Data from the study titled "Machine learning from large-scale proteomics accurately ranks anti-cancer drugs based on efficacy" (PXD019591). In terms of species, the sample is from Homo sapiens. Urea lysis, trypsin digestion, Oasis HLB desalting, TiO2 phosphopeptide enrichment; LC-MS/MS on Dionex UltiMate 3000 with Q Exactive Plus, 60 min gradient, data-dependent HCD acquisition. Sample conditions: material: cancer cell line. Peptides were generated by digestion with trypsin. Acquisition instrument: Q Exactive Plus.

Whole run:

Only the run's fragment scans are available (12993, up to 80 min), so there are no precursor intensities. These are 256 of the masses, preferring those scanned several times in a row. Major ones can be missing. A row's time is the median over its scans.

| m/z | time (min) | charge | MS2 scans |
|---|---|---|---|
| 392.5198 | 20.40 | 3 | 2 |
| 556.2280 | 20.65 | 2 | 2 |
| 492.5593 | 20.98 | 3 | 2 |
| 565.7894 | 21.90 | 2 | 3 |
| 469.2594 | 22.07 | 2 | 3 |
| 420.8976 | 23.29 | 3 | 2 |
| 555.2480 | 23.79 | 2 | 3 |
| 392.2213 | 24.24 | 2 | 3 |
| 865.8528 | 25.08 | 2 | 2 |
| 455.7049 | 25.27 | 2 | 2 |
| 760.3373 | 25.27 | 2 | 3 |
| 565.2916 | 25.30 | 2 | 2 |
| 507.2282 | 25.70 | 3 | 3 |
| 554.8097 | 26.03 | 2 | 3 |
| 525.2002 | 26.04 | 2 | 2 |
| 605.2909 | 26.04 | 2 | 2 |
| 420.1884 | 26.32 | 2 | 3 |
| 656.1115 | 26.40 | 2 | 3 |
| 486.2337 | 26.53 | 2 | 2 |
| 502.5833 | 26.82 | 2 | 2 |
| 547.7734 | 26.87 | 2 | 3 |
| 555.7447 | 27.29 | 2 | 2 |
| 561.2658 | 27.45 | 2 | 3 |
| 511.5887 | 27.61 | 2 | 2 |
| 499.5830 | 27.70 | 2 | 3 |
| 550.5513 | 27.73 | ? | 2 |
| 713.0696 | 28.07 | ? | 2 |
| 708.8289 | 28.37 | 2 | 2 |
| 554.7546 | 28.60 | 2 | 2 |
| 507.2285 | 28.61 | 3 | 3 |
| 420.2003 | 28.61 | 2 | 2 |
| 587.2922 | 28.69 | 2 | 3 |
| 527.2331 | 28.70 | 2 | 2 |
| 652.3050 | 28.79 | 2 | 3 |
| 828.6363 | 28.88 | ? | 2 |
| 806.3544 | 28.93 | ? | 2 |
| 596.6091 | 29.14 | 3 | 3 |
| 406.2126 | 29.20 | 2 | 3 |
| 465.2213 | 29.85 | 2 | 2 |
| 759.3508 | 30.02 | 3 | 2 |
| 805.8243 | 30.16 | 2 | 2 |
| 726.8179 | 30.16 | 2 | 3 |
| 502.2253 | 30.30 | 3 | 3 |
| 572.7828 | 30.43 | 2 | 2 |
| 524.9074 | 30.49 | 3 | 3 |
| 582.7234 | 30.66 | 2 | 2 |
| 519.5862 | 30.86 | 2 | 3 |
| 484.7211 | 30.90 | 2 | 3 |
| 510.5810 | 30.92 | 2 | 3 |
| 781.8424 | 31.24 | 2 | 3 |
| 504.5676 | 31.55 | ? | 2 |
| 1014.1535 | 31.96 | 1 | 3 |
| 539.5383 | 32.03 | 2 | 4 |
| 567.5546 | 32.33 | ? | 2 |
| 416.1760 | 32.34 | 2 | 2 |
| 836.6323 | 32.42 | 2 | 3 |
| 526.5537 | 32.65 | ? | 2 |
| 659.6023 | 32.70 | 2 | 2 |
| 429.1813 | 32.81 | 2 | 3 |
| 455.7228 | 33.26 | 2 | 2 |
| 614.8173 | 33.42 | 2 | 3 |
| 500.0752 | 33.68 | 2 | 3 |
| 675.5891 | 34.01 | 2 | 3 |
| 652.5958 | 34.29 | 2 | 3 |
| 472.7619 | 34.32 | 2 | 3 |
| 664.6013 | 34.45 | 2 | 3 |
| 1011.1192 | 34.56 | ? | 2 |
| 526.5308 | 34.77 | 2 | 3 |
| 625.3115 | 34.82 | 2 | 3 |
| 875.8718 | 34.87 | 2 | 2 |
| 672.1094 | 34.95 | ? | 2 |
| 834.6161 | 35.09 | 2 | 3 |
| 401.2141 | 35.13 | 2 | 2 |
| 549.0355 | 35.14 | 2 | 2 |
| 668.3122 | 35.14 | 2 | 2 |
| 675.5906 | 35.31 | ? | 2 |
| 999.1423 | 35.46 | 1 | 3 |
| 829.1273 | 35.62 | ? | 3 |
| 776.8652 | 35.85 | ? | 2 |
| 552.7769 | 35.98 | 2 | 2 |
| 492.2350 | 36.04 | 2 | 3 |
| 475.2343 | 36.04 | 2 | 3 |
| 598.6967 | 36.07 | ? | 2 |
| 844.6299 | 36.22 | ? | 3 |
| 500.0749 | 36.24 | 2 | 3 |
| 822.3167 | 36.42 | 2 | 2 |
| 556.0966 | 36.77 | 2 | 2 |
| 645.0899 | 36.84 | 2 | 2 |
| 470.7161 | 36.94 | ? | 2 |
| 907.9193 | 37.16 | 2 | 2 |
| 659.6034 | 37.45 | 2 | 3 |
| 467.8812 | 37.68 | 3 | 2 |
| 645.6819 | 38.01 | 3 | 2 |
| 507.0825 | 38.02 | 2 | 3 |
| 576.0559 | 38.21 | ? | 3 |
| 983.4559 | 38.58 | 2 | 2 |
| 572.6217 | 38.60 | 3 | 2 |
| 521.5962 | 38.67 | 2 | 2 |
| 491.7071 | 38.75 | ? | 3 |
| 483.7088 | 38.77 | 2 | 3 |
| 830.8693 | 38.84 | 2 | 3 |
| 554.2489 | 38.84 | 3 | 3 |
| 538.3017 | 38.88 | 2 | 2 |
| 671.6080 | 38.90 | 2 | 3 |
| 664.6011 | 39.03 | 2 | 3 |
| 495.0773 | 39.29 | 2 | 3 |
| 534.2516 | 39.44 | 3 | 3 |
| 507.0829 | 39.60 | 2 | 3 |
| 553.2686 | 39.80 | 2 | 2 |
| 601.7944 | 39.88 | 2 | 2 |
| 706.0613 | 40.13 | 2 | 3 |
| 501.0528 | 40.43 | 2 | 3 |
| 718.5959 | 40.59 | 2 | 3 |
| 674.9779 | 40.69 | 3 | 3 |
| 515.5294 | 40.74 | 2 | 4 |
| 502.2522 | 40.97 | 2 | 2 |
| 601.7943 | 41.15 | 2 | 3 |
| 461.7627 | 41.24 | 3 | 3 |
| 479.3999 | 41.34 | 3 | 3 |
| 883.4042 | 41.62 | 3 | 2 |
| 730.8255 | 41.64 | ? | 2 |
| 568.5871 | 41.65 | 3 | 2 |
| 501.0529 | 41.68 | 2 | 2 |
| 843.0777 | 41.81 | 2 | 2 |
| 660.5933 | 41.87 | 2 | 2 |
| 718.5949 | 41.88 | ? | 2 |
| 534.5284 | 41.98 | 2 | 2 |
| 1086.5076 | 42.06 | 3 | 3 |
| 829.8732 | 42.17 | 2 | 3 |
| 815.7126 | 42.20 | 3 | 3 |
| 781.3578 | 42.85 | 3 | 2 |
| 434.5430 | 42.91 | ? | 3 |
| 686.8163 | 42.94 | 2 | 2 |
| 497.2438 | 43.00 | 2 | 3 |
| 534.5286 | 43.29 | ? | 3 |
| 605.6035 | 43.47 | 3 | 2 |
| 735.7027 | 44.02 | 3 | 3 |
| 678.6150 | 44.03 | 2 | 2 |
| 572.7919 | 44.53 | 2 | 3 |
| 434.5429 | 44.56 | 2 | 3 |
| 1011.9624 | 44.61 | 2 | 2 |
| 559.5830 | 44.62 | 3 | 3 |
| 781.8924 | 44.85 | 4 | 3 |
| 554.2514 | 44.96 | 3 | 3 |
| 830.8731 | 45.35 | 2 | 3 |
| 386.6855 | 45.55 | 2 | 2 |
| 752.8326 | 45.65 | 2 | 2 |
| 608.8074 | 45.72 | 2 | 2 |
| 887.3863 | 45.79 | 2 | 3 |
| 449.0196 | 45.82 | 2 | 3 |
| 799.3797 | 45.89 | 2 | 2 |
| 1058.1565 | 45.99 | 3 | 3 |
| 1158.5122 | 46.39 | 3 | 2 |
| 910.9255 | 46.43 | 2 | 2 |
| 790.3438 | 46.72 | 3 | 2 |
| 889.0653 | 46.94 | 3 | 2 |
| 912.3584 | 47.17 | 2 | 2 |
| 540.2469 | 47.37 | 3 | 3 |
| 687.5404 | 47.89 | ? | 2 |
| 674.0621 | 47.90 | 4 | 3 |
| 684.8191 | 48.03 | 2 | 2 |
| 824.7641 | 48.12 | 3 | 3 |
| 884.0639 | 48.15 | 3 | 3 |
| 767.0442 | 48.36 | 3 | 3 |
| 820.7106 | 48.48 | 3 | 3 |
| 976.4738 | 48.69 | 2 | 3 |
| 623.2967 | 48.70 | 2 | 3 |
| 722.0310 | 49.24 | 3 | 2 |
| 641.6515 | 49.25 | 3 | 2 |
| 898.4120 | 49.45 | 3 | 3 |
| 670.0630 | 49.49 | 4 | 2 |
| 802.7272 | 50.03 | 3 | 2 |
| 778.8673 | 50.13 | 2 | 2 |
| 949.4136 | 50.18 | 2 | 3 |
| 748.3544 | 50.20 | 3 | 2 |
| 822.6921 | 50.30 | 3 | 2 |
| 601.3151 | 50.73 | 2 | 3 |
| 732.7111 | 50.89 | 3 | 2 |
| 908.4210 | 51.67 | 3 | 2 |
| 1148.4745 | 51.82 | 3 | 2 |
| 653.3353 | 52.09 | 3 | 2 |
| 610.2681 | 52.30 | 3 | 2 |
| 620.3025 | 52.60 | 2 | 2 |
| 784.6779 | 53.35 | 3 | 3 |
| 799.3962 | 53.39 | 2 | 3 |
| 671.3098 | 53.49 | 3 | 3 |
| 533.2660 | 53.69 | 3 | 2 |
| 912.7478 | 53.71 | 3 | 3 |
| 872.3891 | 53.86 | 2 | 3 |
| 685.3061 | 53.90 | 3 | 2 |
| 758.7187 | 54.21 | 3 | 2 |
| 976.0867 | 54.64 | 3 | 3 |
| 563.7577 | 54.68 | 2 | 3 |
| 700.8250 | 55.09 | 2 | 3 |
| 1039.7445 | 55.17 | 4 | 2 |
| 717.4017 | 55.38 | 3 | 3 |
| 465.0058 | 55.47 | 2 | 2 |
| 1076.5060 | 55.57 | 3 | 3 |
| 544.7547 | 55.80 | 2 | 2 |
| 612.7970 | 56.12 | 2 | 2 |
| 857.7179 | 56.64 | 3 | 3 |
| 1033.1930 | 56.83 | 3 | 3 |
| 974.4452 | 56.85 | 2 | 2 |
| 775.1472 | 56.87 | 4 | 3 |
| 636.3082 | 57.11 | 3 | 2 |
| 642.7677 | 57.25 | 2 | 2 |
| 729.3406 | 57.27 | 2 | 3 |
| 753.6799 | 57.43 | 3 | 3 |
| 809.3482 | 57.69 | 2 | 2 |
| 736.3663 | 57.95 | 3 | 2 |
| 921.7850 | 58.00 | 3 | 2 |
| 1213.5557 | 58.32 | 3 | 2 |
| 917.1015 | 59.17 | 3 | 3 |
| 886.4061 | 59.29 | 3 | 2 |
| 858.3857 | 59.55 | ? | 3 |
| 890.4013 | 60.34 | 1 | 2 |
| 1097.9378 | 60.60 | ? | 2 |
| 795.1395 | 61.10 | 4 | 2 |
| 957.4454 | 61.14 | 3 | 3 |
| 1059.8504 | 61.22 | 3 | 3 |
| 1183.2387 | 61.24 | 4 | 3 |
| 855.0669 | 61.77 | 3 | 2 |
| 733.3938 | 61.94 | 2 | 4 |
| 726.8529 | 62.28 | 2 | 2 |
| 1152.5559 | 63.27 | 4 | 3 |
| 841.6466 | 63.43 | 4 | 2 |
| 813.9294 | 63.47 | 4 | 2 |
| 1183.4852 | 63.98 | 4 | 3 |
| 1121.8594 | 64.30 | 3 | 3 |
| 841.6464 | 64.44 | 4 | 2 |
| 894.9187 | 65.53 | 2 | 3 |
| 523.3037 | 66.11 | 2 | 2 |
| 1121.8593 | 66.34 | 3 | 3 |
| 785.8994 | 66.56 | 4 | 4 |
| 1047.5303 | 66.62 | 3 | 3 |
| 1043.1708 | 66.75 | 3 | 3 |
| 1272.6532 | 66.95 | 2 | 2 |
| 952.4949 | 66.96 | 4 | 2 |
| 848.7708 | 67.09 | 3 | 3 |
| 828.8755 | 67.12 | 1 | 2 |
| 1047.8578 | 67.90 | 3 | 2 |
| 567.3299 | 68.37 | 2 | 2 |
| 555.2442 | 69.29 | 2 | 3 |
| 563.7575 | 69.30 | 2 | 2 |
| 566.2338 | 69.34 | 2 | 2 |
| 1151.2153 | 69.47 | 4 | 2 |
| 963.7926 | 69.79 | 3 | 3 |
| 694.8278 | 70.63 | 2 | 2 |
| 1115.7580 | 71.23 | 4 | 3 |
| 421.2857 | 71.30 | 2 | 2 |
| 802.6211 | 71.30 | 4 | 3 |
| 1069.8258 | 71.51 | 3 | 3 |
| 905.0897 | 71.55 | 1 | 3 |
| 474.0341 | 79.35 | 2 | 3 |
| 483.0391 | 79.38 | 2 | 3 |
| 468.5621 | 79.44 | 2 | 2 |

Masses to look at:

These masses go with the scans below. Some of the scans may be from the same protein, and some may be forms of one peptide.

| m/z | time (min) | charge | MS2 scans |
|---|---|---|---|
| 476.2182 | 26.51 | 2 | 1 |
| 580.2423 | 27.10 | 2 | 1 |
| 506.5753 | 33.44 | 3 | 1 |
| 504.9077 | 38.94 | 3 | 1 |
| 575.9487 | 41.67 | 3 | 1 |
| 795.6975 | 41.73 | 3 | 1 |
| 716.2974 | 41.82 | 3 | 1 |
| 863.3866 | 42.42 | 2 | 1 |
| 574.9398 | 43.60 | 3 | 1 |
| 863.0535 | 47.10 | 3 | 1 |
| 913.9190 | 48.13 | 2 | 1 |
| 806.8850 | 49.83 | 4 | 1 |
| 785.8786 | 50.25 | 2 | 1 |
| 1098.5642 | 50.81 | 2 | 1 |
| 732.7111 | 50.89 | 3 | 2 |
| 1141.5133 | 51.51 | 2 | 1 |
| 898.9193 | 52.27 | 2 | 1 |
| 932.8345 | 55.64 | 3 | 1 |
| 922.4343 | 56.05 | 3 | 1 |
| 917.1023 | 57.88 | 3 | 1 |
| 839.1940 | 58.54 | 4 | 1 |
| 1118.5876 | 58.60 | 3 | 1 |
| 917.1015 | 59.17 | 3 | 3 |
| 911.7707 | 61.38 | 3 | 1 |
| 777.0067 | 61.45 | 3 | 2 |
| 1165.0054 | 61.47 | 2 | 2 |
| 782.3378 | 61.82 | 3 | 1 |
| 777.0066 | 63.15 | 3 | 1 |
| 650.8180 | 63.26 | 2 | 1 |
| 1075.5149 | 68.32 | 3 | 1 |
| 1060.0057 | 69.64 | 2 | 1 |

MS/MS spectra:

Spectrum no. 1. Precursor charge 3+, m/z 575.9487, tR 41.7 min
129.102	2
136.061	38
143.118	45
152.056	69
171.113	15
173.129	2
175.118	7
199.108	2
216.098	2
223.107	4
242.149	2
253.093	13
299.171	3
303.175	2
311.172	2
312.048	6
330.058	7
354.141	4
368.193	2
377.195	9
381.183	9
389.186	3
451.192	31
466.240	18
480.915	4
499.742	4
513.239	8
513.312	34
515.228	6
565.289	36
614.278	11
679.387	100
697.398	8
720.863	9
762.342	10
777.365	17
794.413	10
Best candidate: GLQSLPTHDPS[Phospho]PLQR
Confidence: near certain, 99%
What each peak is: 175.12: y1, 303.18: y2, 513.31: y4, 777.37: y6, 389.19: y6^2+, 515.23: y8^2+, 614.28: y10^2+, 171.11: b2, 299.17: b3, 794.41: y7-H3PO4, 565.29: y10-H3PO4^2+, 368.19: b4-H2O, 466.24: b9-H2O^2+, 143.12: a2, 199.11: int. PT, 216.10: int. QS, 242.15: int. LQ, 253.09: int. HD, 354.14: int. THD, 451.19: int. PTHD

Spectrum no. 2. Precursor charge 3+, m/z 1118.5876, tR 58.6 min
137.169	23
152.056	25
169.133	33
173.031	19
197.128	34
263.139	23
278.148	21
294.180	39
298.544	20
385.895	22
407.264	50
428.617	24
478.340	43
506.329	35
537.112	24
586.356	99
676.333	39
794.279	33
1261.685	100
Best candidate: VPPVLPAPLTPHGTS[Phospho]PVGPPTPPPAPTDPQLTK
Confidence: long shot, 25%
Other candidates: VPPVLPAPLT[Phospho]PHGTSPVGPPTPPPAPTDPQLTK - long shot, 15%; VPPVLPAPLTPHGTSPVGPPT[Phospho]PPPAPTDPQLTK - long shot, 15%
What each peak is (best match): 586.36: y5, 1261.69: y12, 197.13: b2, 294.18: b3, 506.33: b5, 169.13: a2, 478.34: a5, 407.26: int. PPVL

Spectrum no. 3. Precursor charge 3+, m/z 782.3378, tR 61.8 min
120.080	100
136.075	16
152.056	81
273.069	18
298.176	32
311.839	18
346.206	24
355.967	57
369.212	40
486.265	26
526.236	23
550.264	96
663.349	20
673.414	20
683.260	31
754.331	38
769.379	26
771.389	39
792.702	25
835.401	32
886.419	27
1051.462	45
Best candidate: SPLAPS[Phospho]EGAGSDVFDGDLGM[Oxidation]GAAK
Confidence: toss-up, 45%
Other candidates: SPLAPSEGAGS[Phospho]DVFDGDLGM[Oxidation]GAAK - toss-up, 45%
What each peak is (best match): 346.21: y4, 550.26: y6, 663.35: y7, 835.40: y9, 298.18: b3, 369.21: b4, 486.27: y6-CH4SO, 886.42: y10-CH4SO, 1051.46: b12-H3PO4, 120.08: F immonium

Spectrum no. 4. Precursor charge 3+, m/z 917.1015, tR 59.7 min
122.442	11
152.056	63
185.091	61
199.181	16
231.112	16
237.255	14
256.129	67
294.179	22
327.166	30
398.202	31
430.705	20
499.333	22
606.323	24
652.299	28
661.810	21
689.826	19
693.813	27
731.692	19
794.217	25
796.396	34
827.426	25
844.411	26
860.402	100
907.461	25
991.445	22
Best candidate: LLQETELVEPLT[Phospho]PSGAMPNQAQM[Oxidation]R
Confidence: toss-up, 55%
What each peak is: 860.40: y7, 430.71: y7^2+, 991.45: y8, 652.30: y12^2+, 693.81: y13-H3PO4^2+, 199.18: a2

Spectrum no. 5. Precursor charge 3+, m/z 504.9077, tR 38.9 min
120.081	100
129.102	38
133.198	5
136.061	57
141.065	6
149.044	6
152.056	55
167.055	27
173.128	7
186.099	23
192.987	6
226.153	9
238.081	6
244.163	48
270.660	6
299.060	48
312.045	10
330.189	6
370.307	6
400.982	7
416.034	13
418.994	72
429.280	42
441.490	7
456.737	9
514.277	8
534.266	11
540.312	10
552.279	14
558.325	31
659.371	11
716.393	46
Best candidate: ANS[Phospho]PSLFGTEGKPK
Confidence: likely, 65%
Other candidates: ANSPS[Phospho]LFGTEGKPK - long shot, 25%
What each peak is (best match): 244.16: y2, 429.28: y4, 558.33: y5, 659.37: y6, 330.19: y6^2+, 716.39: y7, 129.10: y1-H2O, 226.15: y2-H2O, 540.31: y5-H2O, 270.66: y5-H2O^2+, 552.28: b6-H3PO4, 120.08: F immonium

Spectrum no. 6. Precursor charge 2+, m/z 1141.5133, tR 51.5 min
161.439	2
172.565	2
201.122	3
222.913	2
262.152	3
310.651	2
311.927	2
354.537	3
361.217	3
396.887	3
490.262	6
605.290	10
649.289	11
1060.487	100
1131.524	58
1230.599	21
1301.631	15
Best candidate: SISSS[Phospho]NPDLAVAPGSVDDEVSR
Confidence: long shot, 35%
Other candidates: SIS[Phospho]SSNPDLAVAPGSVDDEVSR - long shot, 25%; SISS[Phospho]SNPDLAVAPGSVDDEVSR - long shot, 25%
What each peak is (best match): 262.15: y2, 361.22: y3, 490.26: y4, 605.29: y5, 1060.49: y10, 1131.52: y11, 1230.60: y12, 1301.63: y13, 201.12: b2

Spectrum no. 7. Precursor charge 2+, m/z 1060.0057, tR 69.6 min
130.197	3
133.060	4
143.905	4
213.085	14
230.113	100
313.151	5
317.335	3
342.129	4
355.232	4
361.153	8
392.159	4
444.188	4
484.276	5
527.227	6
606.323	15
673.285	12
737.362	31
Best candidate: LLQETELVEPLT[Phospho]PSGAMPN
Confidence: likely, 80%
Other candidates: LLQET[Phospho]ELVEPLTPSGAMPN - long shot, 5%
What each peak is (best match): 133.06: y1, 230.11: y2, 361.15: y3, 673.29: y7, 355.23: b3, 484.28: b4, 213.09: y2-NH3, 313.15: int. PSGA, 392.16: int. PLT[Phospho], 444.19: int. PSGAM

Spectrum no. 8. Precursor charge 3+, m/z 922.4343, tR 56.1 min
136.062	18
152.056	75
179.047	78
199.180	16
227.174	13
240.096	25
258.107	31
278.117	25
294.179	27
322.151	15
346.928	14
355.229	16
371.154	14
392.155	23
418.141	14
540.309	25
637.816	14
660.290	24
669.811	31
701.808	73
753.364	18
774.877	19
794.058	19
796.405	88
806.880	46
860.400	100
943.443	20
Best candidate: LLQETELVEPLT[Phospho]PSGAM[Oxidation]PNQAQM[Oxidation]R
Confidence: very likely, 85%
What each peak is: 322.15: y2, 860.40: y7, 660.29: y12^2+, 227.17: b2, 355.23: b3, 796.41: y7-CH4SO, 701.81: y13-H3PO4^2+, 806.88: y15-H3PO4^2+, 199.18: a2, 392.16: int. PLT[Phospho]

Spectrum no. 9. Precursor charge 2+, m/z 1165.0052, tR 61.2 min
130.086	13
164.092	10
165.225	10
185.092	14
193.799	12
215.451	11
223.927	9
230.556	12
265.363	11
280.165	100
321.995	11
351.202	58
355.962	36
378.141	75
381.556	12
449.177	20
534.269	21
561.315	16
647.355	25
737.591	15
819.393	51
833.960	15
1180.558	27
Best candidate: S[Phospho]PLAPSEGAGSDVFDGDLGMGAAK
Confidence: very likely, 90%
What each peak is: 534.27: y6, 647.36: y7, 819.39: y9, 1180.56: y12, 378.14: b3, 449.18: b4, 130.09: y1-NH3, 280.17: b3-H3PO4, 351.20: b4-H3PO4, 185.09: int. PS

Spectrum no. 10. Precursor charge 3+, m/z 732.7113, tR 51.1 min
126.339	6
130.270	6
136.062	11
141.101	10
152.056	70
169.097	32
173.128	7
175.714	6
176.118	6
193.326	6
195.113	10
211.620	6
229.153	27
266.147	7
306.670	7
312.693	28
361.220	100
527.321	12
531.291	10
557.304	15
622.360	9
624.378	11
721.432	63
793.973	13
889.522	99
Best candidate: SLNST[Phospho]PPPPPAPAPAPPPALAR
Confidence: long shot, 25%
Other candidates: S[Phospho]LNSTPPPPPAPAPAPPPALAR - long shot, 20%; SLNS[Phospho]TPPPPPAPAPAPPPALAR - long shot, 15%
What each peak is (best match): 527.32: y5, 624.38: y6, 312.69: y6^2+, 721.43: y7, 361.22: y7^2+, 889.52: y9, 173.13: a2, 141.10: int. PA-CO, 169.10: int. PA, 195.11: int. PP, 266.15: int. PPA, 531.29: int. PPPAPA, 557.30: int. PPPPPA

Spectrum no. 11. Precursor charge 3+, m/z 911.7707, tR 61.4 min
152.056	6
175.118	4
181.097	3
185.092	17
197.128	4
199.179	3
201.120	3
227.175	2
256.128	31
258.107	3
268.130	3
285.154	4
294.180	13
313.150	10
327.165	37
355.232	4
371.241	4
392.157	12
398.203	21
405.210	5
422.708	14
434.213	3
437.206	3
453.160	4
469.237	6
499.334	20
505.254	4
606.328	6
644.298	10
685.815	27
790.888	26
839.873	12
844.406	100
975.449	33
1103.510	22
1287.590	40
Compared with scan 8, this peptide measures about 31.99 Da lighter. The peaks in common include that scan's b2 and b3. Shifted by that mass, divided by the ion's charge: that scan's y12^2+ to 644.30.
Best candidate: LLQETELVEPLT[Phospho]PSGAMPNQAQMR
Confidence: very likely, 90%
What each peak is: 175.12: y1, 434.21: y3, 505.25: y4, 844.41: y7, 422.71: y7^2+, 975.45: y8, 1103.51: y10, 1287.59: y12, 644.30: y12^2+, 839.87: y15^2+, 227.18: b2, 355.23: b3, 685.82: y13-H3PO4^2+, 790.89: y15-H3PO4^2+, 199.18: a2, 185.09: int. PS, 258.11: int. QE, 313.15: int. PSGA, 392.16: int. PLT[Phospho]

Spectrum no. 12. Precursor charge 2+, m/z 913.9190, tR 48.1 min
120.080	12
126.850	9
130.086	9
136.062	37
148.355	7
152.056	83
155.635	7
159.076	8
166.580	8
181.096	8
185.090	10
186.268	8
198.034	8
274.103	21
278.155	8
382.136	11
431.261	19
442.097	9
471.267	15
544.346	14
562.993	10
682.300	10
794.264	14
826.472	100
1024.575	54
Best candidate: SADAGSFS[Phospho]PTPGQIGGAVK
Confidence: likely, 65%
Other candidates: SADAGS[Phospho]FSPTPGQIGGAVK - long shot, 25%
What each peak is (best match): 431.26: y5, 544.35: y6, 826.47: y9, 1024.58: y11, 159.08: b2, 274.10: b3, 130.09: y1-NH3, 120.08: F immonium

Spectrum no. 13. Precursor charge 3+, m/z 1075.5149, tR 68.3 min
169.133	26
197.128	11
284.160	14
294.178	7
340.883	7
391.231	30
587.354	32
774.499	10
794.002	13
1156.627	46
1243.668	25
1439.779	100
Best candidate: VLQESADMS[Phospho]PASSTTSLPVSPLTEEPVPFK
Confidence: long shot, 30%
Other candidates: VLQES[Phospho]ADMSPASSTTSLPVSPLTEEPVPFK - long shot, 5%; VLQESADMSPAS[Phospho]STTSLPVSPLTEEPVPFK - long shot, 5%; VLQESADMSPASS[Phospho]TTSLPVSPLTEEPVPFK - long shot, 5%
What each peak is (best match): 294.18: y2, 391.23: y3, 587.35: y5, 1156.63: y10, 1243.67: y11, 1439.78: y13, 169.13: int. PV-CO, 197.13: int. PV, 284.16: int. PVS

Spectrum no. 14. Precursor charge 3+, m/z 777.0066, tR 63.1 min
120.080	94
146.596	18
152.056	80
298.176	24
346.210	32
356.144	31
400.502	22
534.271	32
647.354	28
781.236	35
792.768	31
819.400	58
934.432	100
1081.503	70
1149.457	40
Best candidate: SPLAPS[Phospho]EGAGSDVFDGDLGMGAAK
Confidence: toss-up, 40%
Other candidates: SPLAPSEGAGS[Phospho]DVFDGDLGMGAAK - long shot, 30%; S[Phospho]PLAPSEGAGSDVFDGDLGMGAAK - long shot, 15%
What each peak is (best match): 346.21: y4, 534.27: y6, 647.35: y7, 819.40: y9, 934.43: y10, 1081.50: y11, 298.18: b3, 1149.46: b12, 120.08: F immonium

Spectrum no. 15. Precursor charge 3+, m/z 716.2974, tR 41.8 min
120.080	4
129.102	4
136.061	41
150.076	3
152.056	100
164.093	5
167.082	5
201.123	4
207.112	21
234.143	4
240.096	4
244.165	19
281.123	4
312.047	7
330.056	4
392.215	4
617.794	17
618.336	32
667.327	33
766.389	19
Best candidate: SFNYS[Phospho]PNSSTSEVSSTSASK
Confidence: long shot, 25%
Other candidates: SFNYSPNSS[Phospho]TSEVSSTSASK - long shot, 5%; SFNYSPNS[Phospho]STSEVSSTSASK - long shot, 5%; SFNY[Phospho]SPNSSTSEVSSTSASK - long shot, 5%
What each peak is (best match): 234.14: y2, 392.22: y4, 667.33: y7, 766.39: y8, 129.10: y1-H2O, 207.11: a2, 120.08: F immonium

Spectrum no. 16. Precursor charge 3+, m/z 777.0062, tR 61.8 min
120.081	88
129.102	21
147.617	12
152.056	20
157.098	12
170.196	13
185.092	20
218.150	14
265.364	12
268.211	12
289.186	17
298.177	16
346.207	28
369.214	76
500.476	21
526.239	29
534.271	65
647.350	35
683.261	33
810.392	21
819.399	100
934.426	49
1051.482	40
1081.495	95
Same neutral mass as scan 9, in a different charge state. A modification may sit on another residue here, which would move the fragments between the two sites. Shared peaks include that scan's y6, y7 and y9.
Best candidate: SPLAPSEGAGS[Phospho]DVFDGDLGMGAAK
Confidence: likely, 80%
Other candidates: SPLAPS[Phospho]EGAGSDVFDGDLGMGAAK - long shot, 15%
What each peak is (best match): 218.15: y2, 289.19: y3, 346.21: y4, 534.27: y6, 647.35: y7, 819.40: y9, 934.43: y10, 1081.50: y11, 185.09: b2, 298.18: b3, 369.21: b4, 810.39: b9, 129.10: y1-H2O, 157.10: a2, 120.08: F immonium

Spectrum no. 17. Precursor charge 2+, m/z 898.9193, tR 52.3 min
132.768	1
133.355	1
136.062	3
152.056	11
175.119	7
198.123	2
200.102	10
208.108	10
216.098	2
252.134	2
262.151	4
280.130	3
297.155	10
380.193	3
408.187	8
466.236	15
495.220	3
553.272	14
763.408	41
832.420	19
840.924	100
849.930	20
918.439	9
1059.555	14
Best candidate: QPAQSQNLS[Phospho]PLSGFSR
Confidence: near certain, 99%
What each peak is: 175.12: y1, 262.15: y2, 466.24: y4, 553.27: y5, 763.41: y7, 297.16: b3, 1059.56: y10-H3PO4, 208.11: b2-H2O, 280.13: b3-NH3, 408.19: b4-NH3, 495.22: b5-NH3, 198.12: a2, 849.93: precursor-H3PO4^2+, 200.10: int. AQ, 216.10: int. QS

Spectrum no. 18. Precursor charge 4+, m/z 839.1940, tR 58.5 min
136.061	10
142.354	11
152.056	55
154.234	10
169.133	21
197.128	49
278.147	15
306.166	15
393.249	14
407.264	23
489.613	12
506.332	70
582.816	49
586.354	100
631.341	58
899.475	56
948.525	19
Best candidate: VPPVLPAPLTPHGTS[Phospho]PVGPPTPPPAPTDPQLTK
Confidence: long shot, 30%
Other candidates: VPPVLPAPLT[Phospho]PHGTSPVGPPTPPPAPTDPQLTK - long shot, 15%; VPPVLPAPLTPHGTSPVGPPT[Phospho]PPPAPTDPQLTK - long shot, 10%
What each peak is (best match): 586.35: y5, 899.48: y8, 582.82: y11^2+, 631.34: y12^2+, 197.13: b2, 393.25: b4, 506.33: b5, 169.13: a2, 407.26: int. PPVL

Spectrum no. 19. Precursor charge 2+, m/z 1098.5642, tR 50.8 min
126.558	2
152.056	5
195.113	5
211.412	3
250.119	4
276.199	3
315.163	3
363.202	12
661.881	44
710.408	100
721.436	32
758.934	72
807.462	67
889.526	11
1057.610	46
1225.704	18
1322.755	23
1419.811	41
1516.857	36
Best candidate: SLNS[Phospho]TPPPPPAPAPAPPPALAR
Confidence: toss-up, 45%
Other candidates: SLNST[Phospho]PPPPPAPAPAPPPALAR - toss-up, 40%
What each peak is (best match): 721.44: y7, 889.53: y9, 1057.61: y11, 1225.70: y13, 1322.76: y14, 661.88: y14^2+, 1419.81: y15, 710.41: y15^2+, 1516.86: y16, 758.93: y16^2+, 807.46: y17^2+, 315.16: b3, 195.11: int. PP, 363.20: int. PPPA

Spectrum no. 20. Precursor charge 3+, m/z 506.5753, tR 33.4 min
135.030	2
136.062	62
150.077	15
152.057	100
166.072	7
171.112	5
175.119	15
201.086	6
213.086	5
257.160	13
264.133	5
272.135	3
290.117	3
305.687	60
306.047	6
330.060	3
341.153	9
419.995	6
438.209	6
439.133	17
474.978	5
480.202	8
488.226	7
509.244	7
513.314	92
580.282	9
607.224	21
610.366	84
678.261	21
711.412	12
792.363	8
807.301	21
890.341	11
Best candidate: DRS[Phospho]PAAETPPLQR
Confidence: near certain, 99%
What each peak is: 175.12: y1, 513.31: y4, 257.16: y4^2+, 610.37: y5, 305.69: y5^2+, 711.41: y6, 272.14: b2, 439.13: b3, 607.22: b5, 678.26: b6, 807.30: b7, 341.15: b3-H3PO4, 438.21: b4-H3PO4, 509.24: b5-H3PO4, 580.28: b6-H3PO4, 890.34: b8-H2O, 201.09: int. AE

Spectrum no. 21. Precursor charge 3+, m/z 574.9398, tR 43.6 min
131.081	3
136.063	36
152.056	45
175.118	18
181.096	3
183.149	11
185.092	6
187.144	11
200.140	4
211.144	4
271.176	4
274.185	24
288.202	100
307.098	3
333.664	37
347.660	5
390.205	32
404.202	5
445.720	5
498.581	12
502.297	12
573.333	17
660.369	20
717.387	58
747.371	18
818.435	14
Best candidate: LPSGSGAAS[Phospho]PTGSAVDIR
Confidence: likely, 75%
Other candidates: LPS[Phospho]GSGAASPTGSAVDIR - long shot, 10%; LPSGS[Phospho]GAASPTGSAVDIR - long shot, 5%
What each peak is (best match): 175.12: y1, 288.20: y2, 502.30: y4, 573.33: y5, 660.37: y6, 717.39: y7, 818.44: y8, 211.14: b2, 271.18: y2-NH3, 183.15: a2, 185.09: int. PS

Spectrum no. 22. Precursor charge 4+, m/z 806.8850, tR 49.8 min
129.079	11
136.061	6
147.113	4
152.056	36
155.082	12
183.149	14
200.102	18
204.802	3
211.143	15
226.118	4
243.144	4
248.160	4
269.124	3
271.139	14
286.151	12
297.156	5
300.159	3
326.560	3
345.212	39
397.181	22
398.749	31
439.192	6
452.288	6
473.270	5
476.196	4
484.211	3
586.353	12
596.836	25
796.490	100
Best candidate: GAAAADLLSSS[Phospho]PESQHGGTQSPGGGQPLLQPTK
Confidence: long shot, 30%
Other candidates: GAAAADLLSSSPESQHGGTQS[Phospho]PGGGQPLLQPTK - long shot, 30%; GAAAADLLSS[Phospho]SPESQHGGTQSPGGGQPLLQPTK - long shot, 10%; GAAAADLLSSSPES[Phospho]QHGGTQSPGGGQPLLQPTK - long shot, 5%
What each peak is (best match): 147.11: y1, 248.16: y2, 345.21: y3, 473.27: y4, 586.35: y5, 796.49: y7, 398.75: y7^2+, 596.84: y12^2+, 200.10: b3, 271.14: b4, 439.19: b6-H2O, 243.14: a4, 155.08: int. PG, 183.15: int. PL-CO, 211.14: int. PL, 226.12: int. QP, 269.12: int. PGGG, 397.18: int. PGGGQ, 452.29: int. QPLL

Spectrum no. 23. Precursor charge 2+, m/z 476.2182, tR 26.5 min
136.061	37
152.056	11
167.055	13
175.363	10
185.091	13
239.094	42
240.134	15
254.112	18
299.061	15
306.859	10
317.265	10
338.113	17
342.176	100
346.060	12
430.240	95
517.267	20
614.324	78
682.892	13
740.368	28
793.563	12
Best candidate: LGS[Phospho]PSPASR
Confidence: near certain, 99%
What each peak is: 430.24: y4, 517.27: y5, 614.32: y6, 338.11: b3, 342.18: y7-H3PO4^2+, 740.37: y8-H3PO4, 240.13: b3-H3PO4, 185.09: int. PS

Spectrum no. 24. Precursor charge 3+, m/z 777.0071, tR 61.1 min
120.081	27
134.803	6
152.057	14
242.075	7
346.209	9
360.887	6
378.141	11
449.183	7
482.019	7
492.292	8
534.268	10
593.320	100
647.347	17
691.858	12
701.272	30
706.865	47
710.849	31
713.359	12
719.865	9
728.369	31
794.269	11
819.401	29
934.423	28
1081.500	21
The same neutral mass as scan 9, in a different charge state and at about the same time. Recurring here: that scan's b3, b4, y6, y7 and y9.
Best candidate: S[Phospho]PLAPSEGAGSDVFDGDLGMGAAK
Confidence: very likely, 90%
What each peak is: 346.21: y4, 534.27: y6, 647.35: y7, 819.40: y9, 934.42: y10, 1081.50: y11, 378.14: b3, 449.18: b4, 120.08: F immonium

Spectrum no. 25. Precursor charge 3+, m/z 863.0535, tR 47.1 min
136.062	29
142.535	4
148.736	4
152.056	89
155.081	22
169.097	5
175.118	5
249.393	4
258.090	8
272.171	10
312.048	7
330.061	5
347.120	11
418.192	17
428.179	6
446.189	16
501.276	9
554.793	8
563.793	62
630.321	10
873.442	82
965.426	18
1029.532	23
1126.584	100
Best candidate: SSGDVPAPC[Carbamidomethyl]PS[Phospho]PSAAPGVGSVEQTPR
Confidence: likely, 70%
Other candidates: SSGDVPAPC[Carbamidomethyl]PSPS[Phospho]AAPGVGSVEQTPR - long shot, 15%
What each peak is (best match): 175.12: y1, 272.17: y2, 501.28: y4, 630.32: y5, 873.44: y8, 1029.53: y10, 1126.58: y11, 563.79: y11^2+, 347.12: b4, 446.19: b5, 554.79: y11-H2O^2+, 428.18: b5-H2O, 418.19: a5, 155.08: int. PG, 169.10: int. PA, 258.09: int. PC[Carbamidomethyl]

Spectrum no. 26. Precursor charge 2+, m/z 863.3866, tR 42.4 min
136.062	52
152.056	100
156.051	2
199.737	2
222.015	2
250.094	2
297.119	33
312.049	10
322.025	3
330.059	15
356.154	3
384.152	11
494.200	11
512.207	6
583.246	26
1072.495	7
Best candidate: [Gln->pyro-Glu]-QGQSQAASSSSVTS[Phospho]PIK
Confidence: toss-up, 45%
Other candidates: [Gln->pyro-Glu]-QGQSQAASSSS[Phospho]VTSPIK - long shot, 10%; [Gln->pyro-Glu]-QGQSQAAS[Phospho]SSSVTSPIK - long shot, 10%; [Gln->pyro-Glu]-QGQSQAASSS[Phospho]SVTSPIK - long shot, 10%
What each peak is (best match): 1072.50: y10, 297.12: b3, 384.15: b4, 512.21: b5, 583.25: b6, 494.20: b5-H2O, 356.15: a4

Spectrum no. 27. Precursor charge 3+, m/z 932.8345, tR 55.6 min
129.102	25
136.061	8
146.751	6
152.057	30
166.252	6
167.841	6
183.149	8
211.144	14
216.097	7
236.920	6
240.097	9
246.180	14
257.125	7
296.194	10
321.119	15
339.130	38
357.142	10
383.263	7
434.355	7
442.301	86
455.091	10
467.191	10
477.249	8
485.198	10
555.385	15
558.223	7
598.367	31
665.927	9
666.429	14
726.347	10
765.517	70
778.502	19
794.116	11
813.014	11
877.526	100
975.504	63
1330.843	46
Best candidate: EGSTQQLQTTS[Phospho]PKPLVQQPILPVVK
Confidence: likely, 75%
What each peak is: 246.18: y2, 442.30: y4, 555.39: y5, 765.52: y7, 383.26: y7^2+, 1330.84: y12, 665.93: y12^2+, 778.50: y14^2+, 129.10: y1-H2O, 813.01: y15-H3PO4^2+, 357.14: b4-H2O, 485.20: b5-H2O, 726.35: b7-H2O, 183.15: int. PL-CO, 211.14: int. PL, 257.13: int. QQ, 296.19: int. PVV

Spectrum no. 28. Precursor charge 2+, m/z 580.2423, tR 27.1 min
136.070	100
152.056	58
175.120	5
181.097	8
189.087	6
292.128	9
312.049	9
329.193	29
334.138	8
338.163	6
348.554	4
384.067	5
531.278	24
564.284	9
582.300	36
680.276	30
Best candidate: TSYQPSS[Phospho]PGR
Confidence: likely, 70%
Other candidates: TSYQPS[Phospho]SPGR - long shot, 15%
What each peak is (best match): 175.12: y1, 329.19: y3, 680.28: y6, 189.09: b2, 582.30: y6-H3PO4, 334.14: b3-H2O

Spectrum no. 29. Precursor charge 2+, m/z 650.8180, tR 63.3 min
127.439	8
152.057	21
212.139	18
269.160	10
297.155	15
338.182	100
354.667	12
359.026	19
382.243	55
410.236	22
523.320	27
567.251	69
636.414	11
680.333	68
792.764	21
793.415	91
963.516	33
Best candidate: GS[Phospho]LGILLGGDYR
Confidence: near certain, 99%
What each peak is: 338.18: y2, 567.25: y5, 680.33: y6, 793.42: y7, 963.52: y9, 297.16: b4-H3PO4, 410.24: b5-H3PO4, 523.32: b6-H3PO4, 636.41: b7-H3PO4

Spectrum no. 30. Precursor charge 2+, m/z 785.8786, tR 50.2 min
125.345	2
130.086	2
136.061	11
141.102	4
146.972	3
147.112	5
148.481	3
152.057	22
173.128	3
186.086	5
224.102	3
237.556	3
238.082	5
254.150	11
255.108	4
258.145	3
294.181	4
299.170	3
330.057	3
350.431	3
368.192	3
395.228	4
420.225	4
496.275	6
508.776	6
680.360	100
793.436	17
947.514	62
Best candidate: ASIGQS[Phospho]PGLPSTTFK
Confidence: near certain, 98%
What each peak is: 147.11: y1, 294.18: y2, 395.23: y3, 496.28: y4, 680.36: y6, 793.44: y7, 947.51: y9, 130.09: y1-NH3, 508.78: y10-H3PO4^2+, 254.15: b3-H2O, 186.09: int. GQ, 258.15: int. SIG, 299.17: int. IGQ

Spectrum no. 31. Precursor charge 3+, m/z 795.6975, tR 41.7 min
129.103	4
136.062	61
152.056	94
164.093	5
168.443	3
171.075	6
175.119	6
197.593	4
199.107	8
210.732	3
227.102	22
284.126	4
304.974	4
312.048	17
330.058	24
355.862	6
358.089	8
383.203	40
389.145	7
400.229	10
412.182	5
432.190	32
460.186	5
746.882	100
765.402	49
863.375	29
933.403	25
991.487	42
Best candidate: no confident match

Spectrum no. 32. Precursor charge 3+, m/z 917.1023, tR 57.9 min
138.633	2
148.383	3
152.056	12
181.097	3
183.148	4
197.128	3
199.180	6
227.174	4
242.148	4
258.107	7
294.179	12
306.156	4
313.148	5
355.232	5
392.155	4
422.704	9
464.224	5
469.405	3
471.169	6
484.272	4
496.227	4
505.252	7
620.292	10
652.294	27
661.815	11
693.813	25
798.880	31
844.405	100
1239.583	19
Against scan 8, the neutral mass is about 16.00 Da lighter. Recurring here: that scan's b2 and b3. Shifted by that mass, divided by the ion's charge: that scan's y2 to 306.16, y7 to 844.41, y12^2+ to 652.29.
Best candidate: LLQETELVEPLT[Phospho]PSGAM[Oxidation]PNQAQMR
Confidence: very likely, 85%
What each peak is: 306.16: y2, 505.25: y4, 844.41: y7, 422.70: y7^2+, 496.23: y8^2+, 652.29: y12^2+, 227.17: b2, 355.23: b3, 484.27: b4, 464.22: y8-CH4SO^2+, 1239.58: y12-CH4SO, 620.29: y12-CH4SO^2+, 693.81: y13-H3PO4^2+, 798.88: y15-H3PO4^2+, 199.18: a2, 242.15: int. LQ, 258.11: int. QE, 313.15: int. PSGA, 392.16: int. PLT[Phospho]

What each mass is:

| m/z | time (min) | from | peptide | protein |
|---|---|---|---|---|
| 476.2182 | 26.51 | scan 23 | LGS[Phospho]PSPASR | CEP170B |
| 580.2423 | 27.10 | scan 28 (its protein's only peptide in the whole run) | TSYQPSS[Phospho]PGR (site uncertain) | TRIM29 (rests on one peptide) |
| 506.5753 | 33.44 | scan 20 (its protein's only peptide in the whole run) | DRS[Phospho]PAAETPPLQR | EPS8L1 (rests on one peptide) |
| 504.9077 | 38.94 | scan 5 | ANS[Phospho]PSLFGTEGKPK (site uncertain) | SH3KBP1 |
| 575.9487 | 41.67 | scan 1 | GLQSLPTHDPS[Phospho]PLQR | ERBB2 |
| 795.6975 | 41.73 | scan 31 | unknown | - |
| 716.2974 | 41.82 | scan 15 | SFNYS[Phospho]PNSSTSEVSSTSASK (only a guess) | RPRD2, if the peptide is right |
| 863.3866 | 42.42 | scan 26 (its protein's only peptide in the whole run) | [Gln->pyro-Glu]-QGQSQAASSSSVTS[Phospho]PIK (only a guess) | CCNT2, if the peptide is right (rests on one peptide) |
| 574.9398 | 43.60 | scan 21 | LPSGSGAAS[Phospho]PTGSAVDIR (site uncertain) | AHNAK |
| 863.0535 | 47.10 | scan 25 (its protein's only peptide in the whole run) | SSGDVPAPC[Carbamidomethyl]PS[Phospho]PSAAPGVGSVEQTPR (site uncertain) | CDKN1C (rests on one peptide) |
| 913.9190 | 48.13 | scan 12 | SADAGSFS[Phospho]PTPGQIGGAVK (site uncertain) | PIK3C2A |
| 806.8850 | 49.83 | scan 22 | GAAAADLLSSS[Phospho]PESQHGGTQSPGGGQPLLQPTK (only a guess) | PTPN23, if the peptide is right |
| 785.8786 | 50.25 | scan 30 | ASIGQS[Phospho]PGLPSTTFK | RPRD2 |
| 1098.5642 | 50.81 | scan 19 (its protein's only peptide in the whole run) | SLNS[Phospho]TPPPPPAPAPAPPPALAR (site uncertain) | EPS8L1 (rests on one peptide) |
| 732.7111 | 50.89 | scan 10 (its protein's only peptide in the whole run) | SLNST[Phospho]PPPPPAPAPAPPPALAR (only a guess) | EPS8L1, if the peptide is right (rests on one peptide) |
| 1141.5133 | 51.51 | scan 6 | SISSS[Phospho]NPDLAVAPGSVDDEVSR (site uncertain) | DOCK6 |
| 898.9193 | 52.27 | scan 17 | QPAQSQNLS[Phospho]PLSGFSR | CGN |
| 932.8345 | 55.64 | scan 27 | EGSTQQLQTTS[Phospho]PKPLVQQPILPVVK (uncertain) | RBM26, if the peptide is right |
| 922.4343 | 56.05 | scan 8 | LLQETELVEPLT[Phospho]PSGAM[Oxidation]PNQAQM[Oxidation]R | ERBB2 |
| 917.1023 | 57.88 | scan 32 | LLQETELVEPLT[Phospho]PSGAM[Oxidation]PNQAQMR | ERBB2 |
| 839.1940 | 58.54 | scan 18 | VPPVLPAPLTPHGTS[Phospho]PVGPPTPPPAPTDPQLTK (only a guess) | CEP170B, if the peptide is right |
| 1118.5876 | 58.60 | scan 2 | VPPVLPAPLTPHGTS[Phospho]PVGPPTPPPAPTDPQLTK (only a guess) | CEP170B, if the peptide is right |
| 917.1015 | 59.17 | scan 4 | LLQETELVEPLT[Phospho]PSGAMPNQAQM[Oxidation]R (uncertain) | ERBB2, if the peptide is right |
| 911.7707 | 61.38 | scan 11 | LLQETELVEPLT[Phospho]PSGAMPNQAQMR | ERBB2 |
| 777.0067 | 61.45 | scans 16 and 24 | S[Phospho]PLAPSEGAGSDVFDGDLGMGAAK | ERBB2 |
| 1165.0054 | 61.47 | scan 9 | S[Phospho]PLAPSEGAGSDVFDGDLGMGAAK | ERBB2 |
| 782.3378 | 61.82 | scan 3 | SPLAPS[Phospho]EGAGSDVFDGDLGM[Oxidation]GAAK (site uncertain) | ERBB2 |
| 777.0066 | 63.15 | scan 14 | SPLAPS[Phospho]EGAGSDVFDGDLGMGAAK (site uncertain) | ERBB2 |
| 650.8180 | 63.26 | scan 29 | GS[Phospho]LGILLGGDYR | AMOT |
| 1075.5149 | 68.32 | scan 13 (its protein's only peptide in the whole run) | VLQESADMS[Phospho]PASSTTSLPVSPLTEEPVPFK (only a guess) | CCSER1, if the peptide is right (rests on one peptide) |
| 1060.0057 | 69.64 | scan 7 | LLQETELVEPLT[Phospho]PSGAMPN (site uncertain) | ERBB2 |

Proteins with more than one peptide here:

- Scans 1, 3, 7, 8, 9, 11, 14, 16, 24 and 32: 4 peptides of Receptor tyrosine-protein kinase erbB-2 (ERBB2, P04626). These scans cover residues 690-713 and 1073-1111 of its 1255 residues. Scan 4 may belong here too.
- Scans 19 and 20: 2 peptides of Epidermal growth factor receptor kinase substrate 8-like protein 1 (EPS8L1, Q8TE68). These scans cover residues 180-192 and 549-570 of its 723 residues. Scan 10 may belong here too.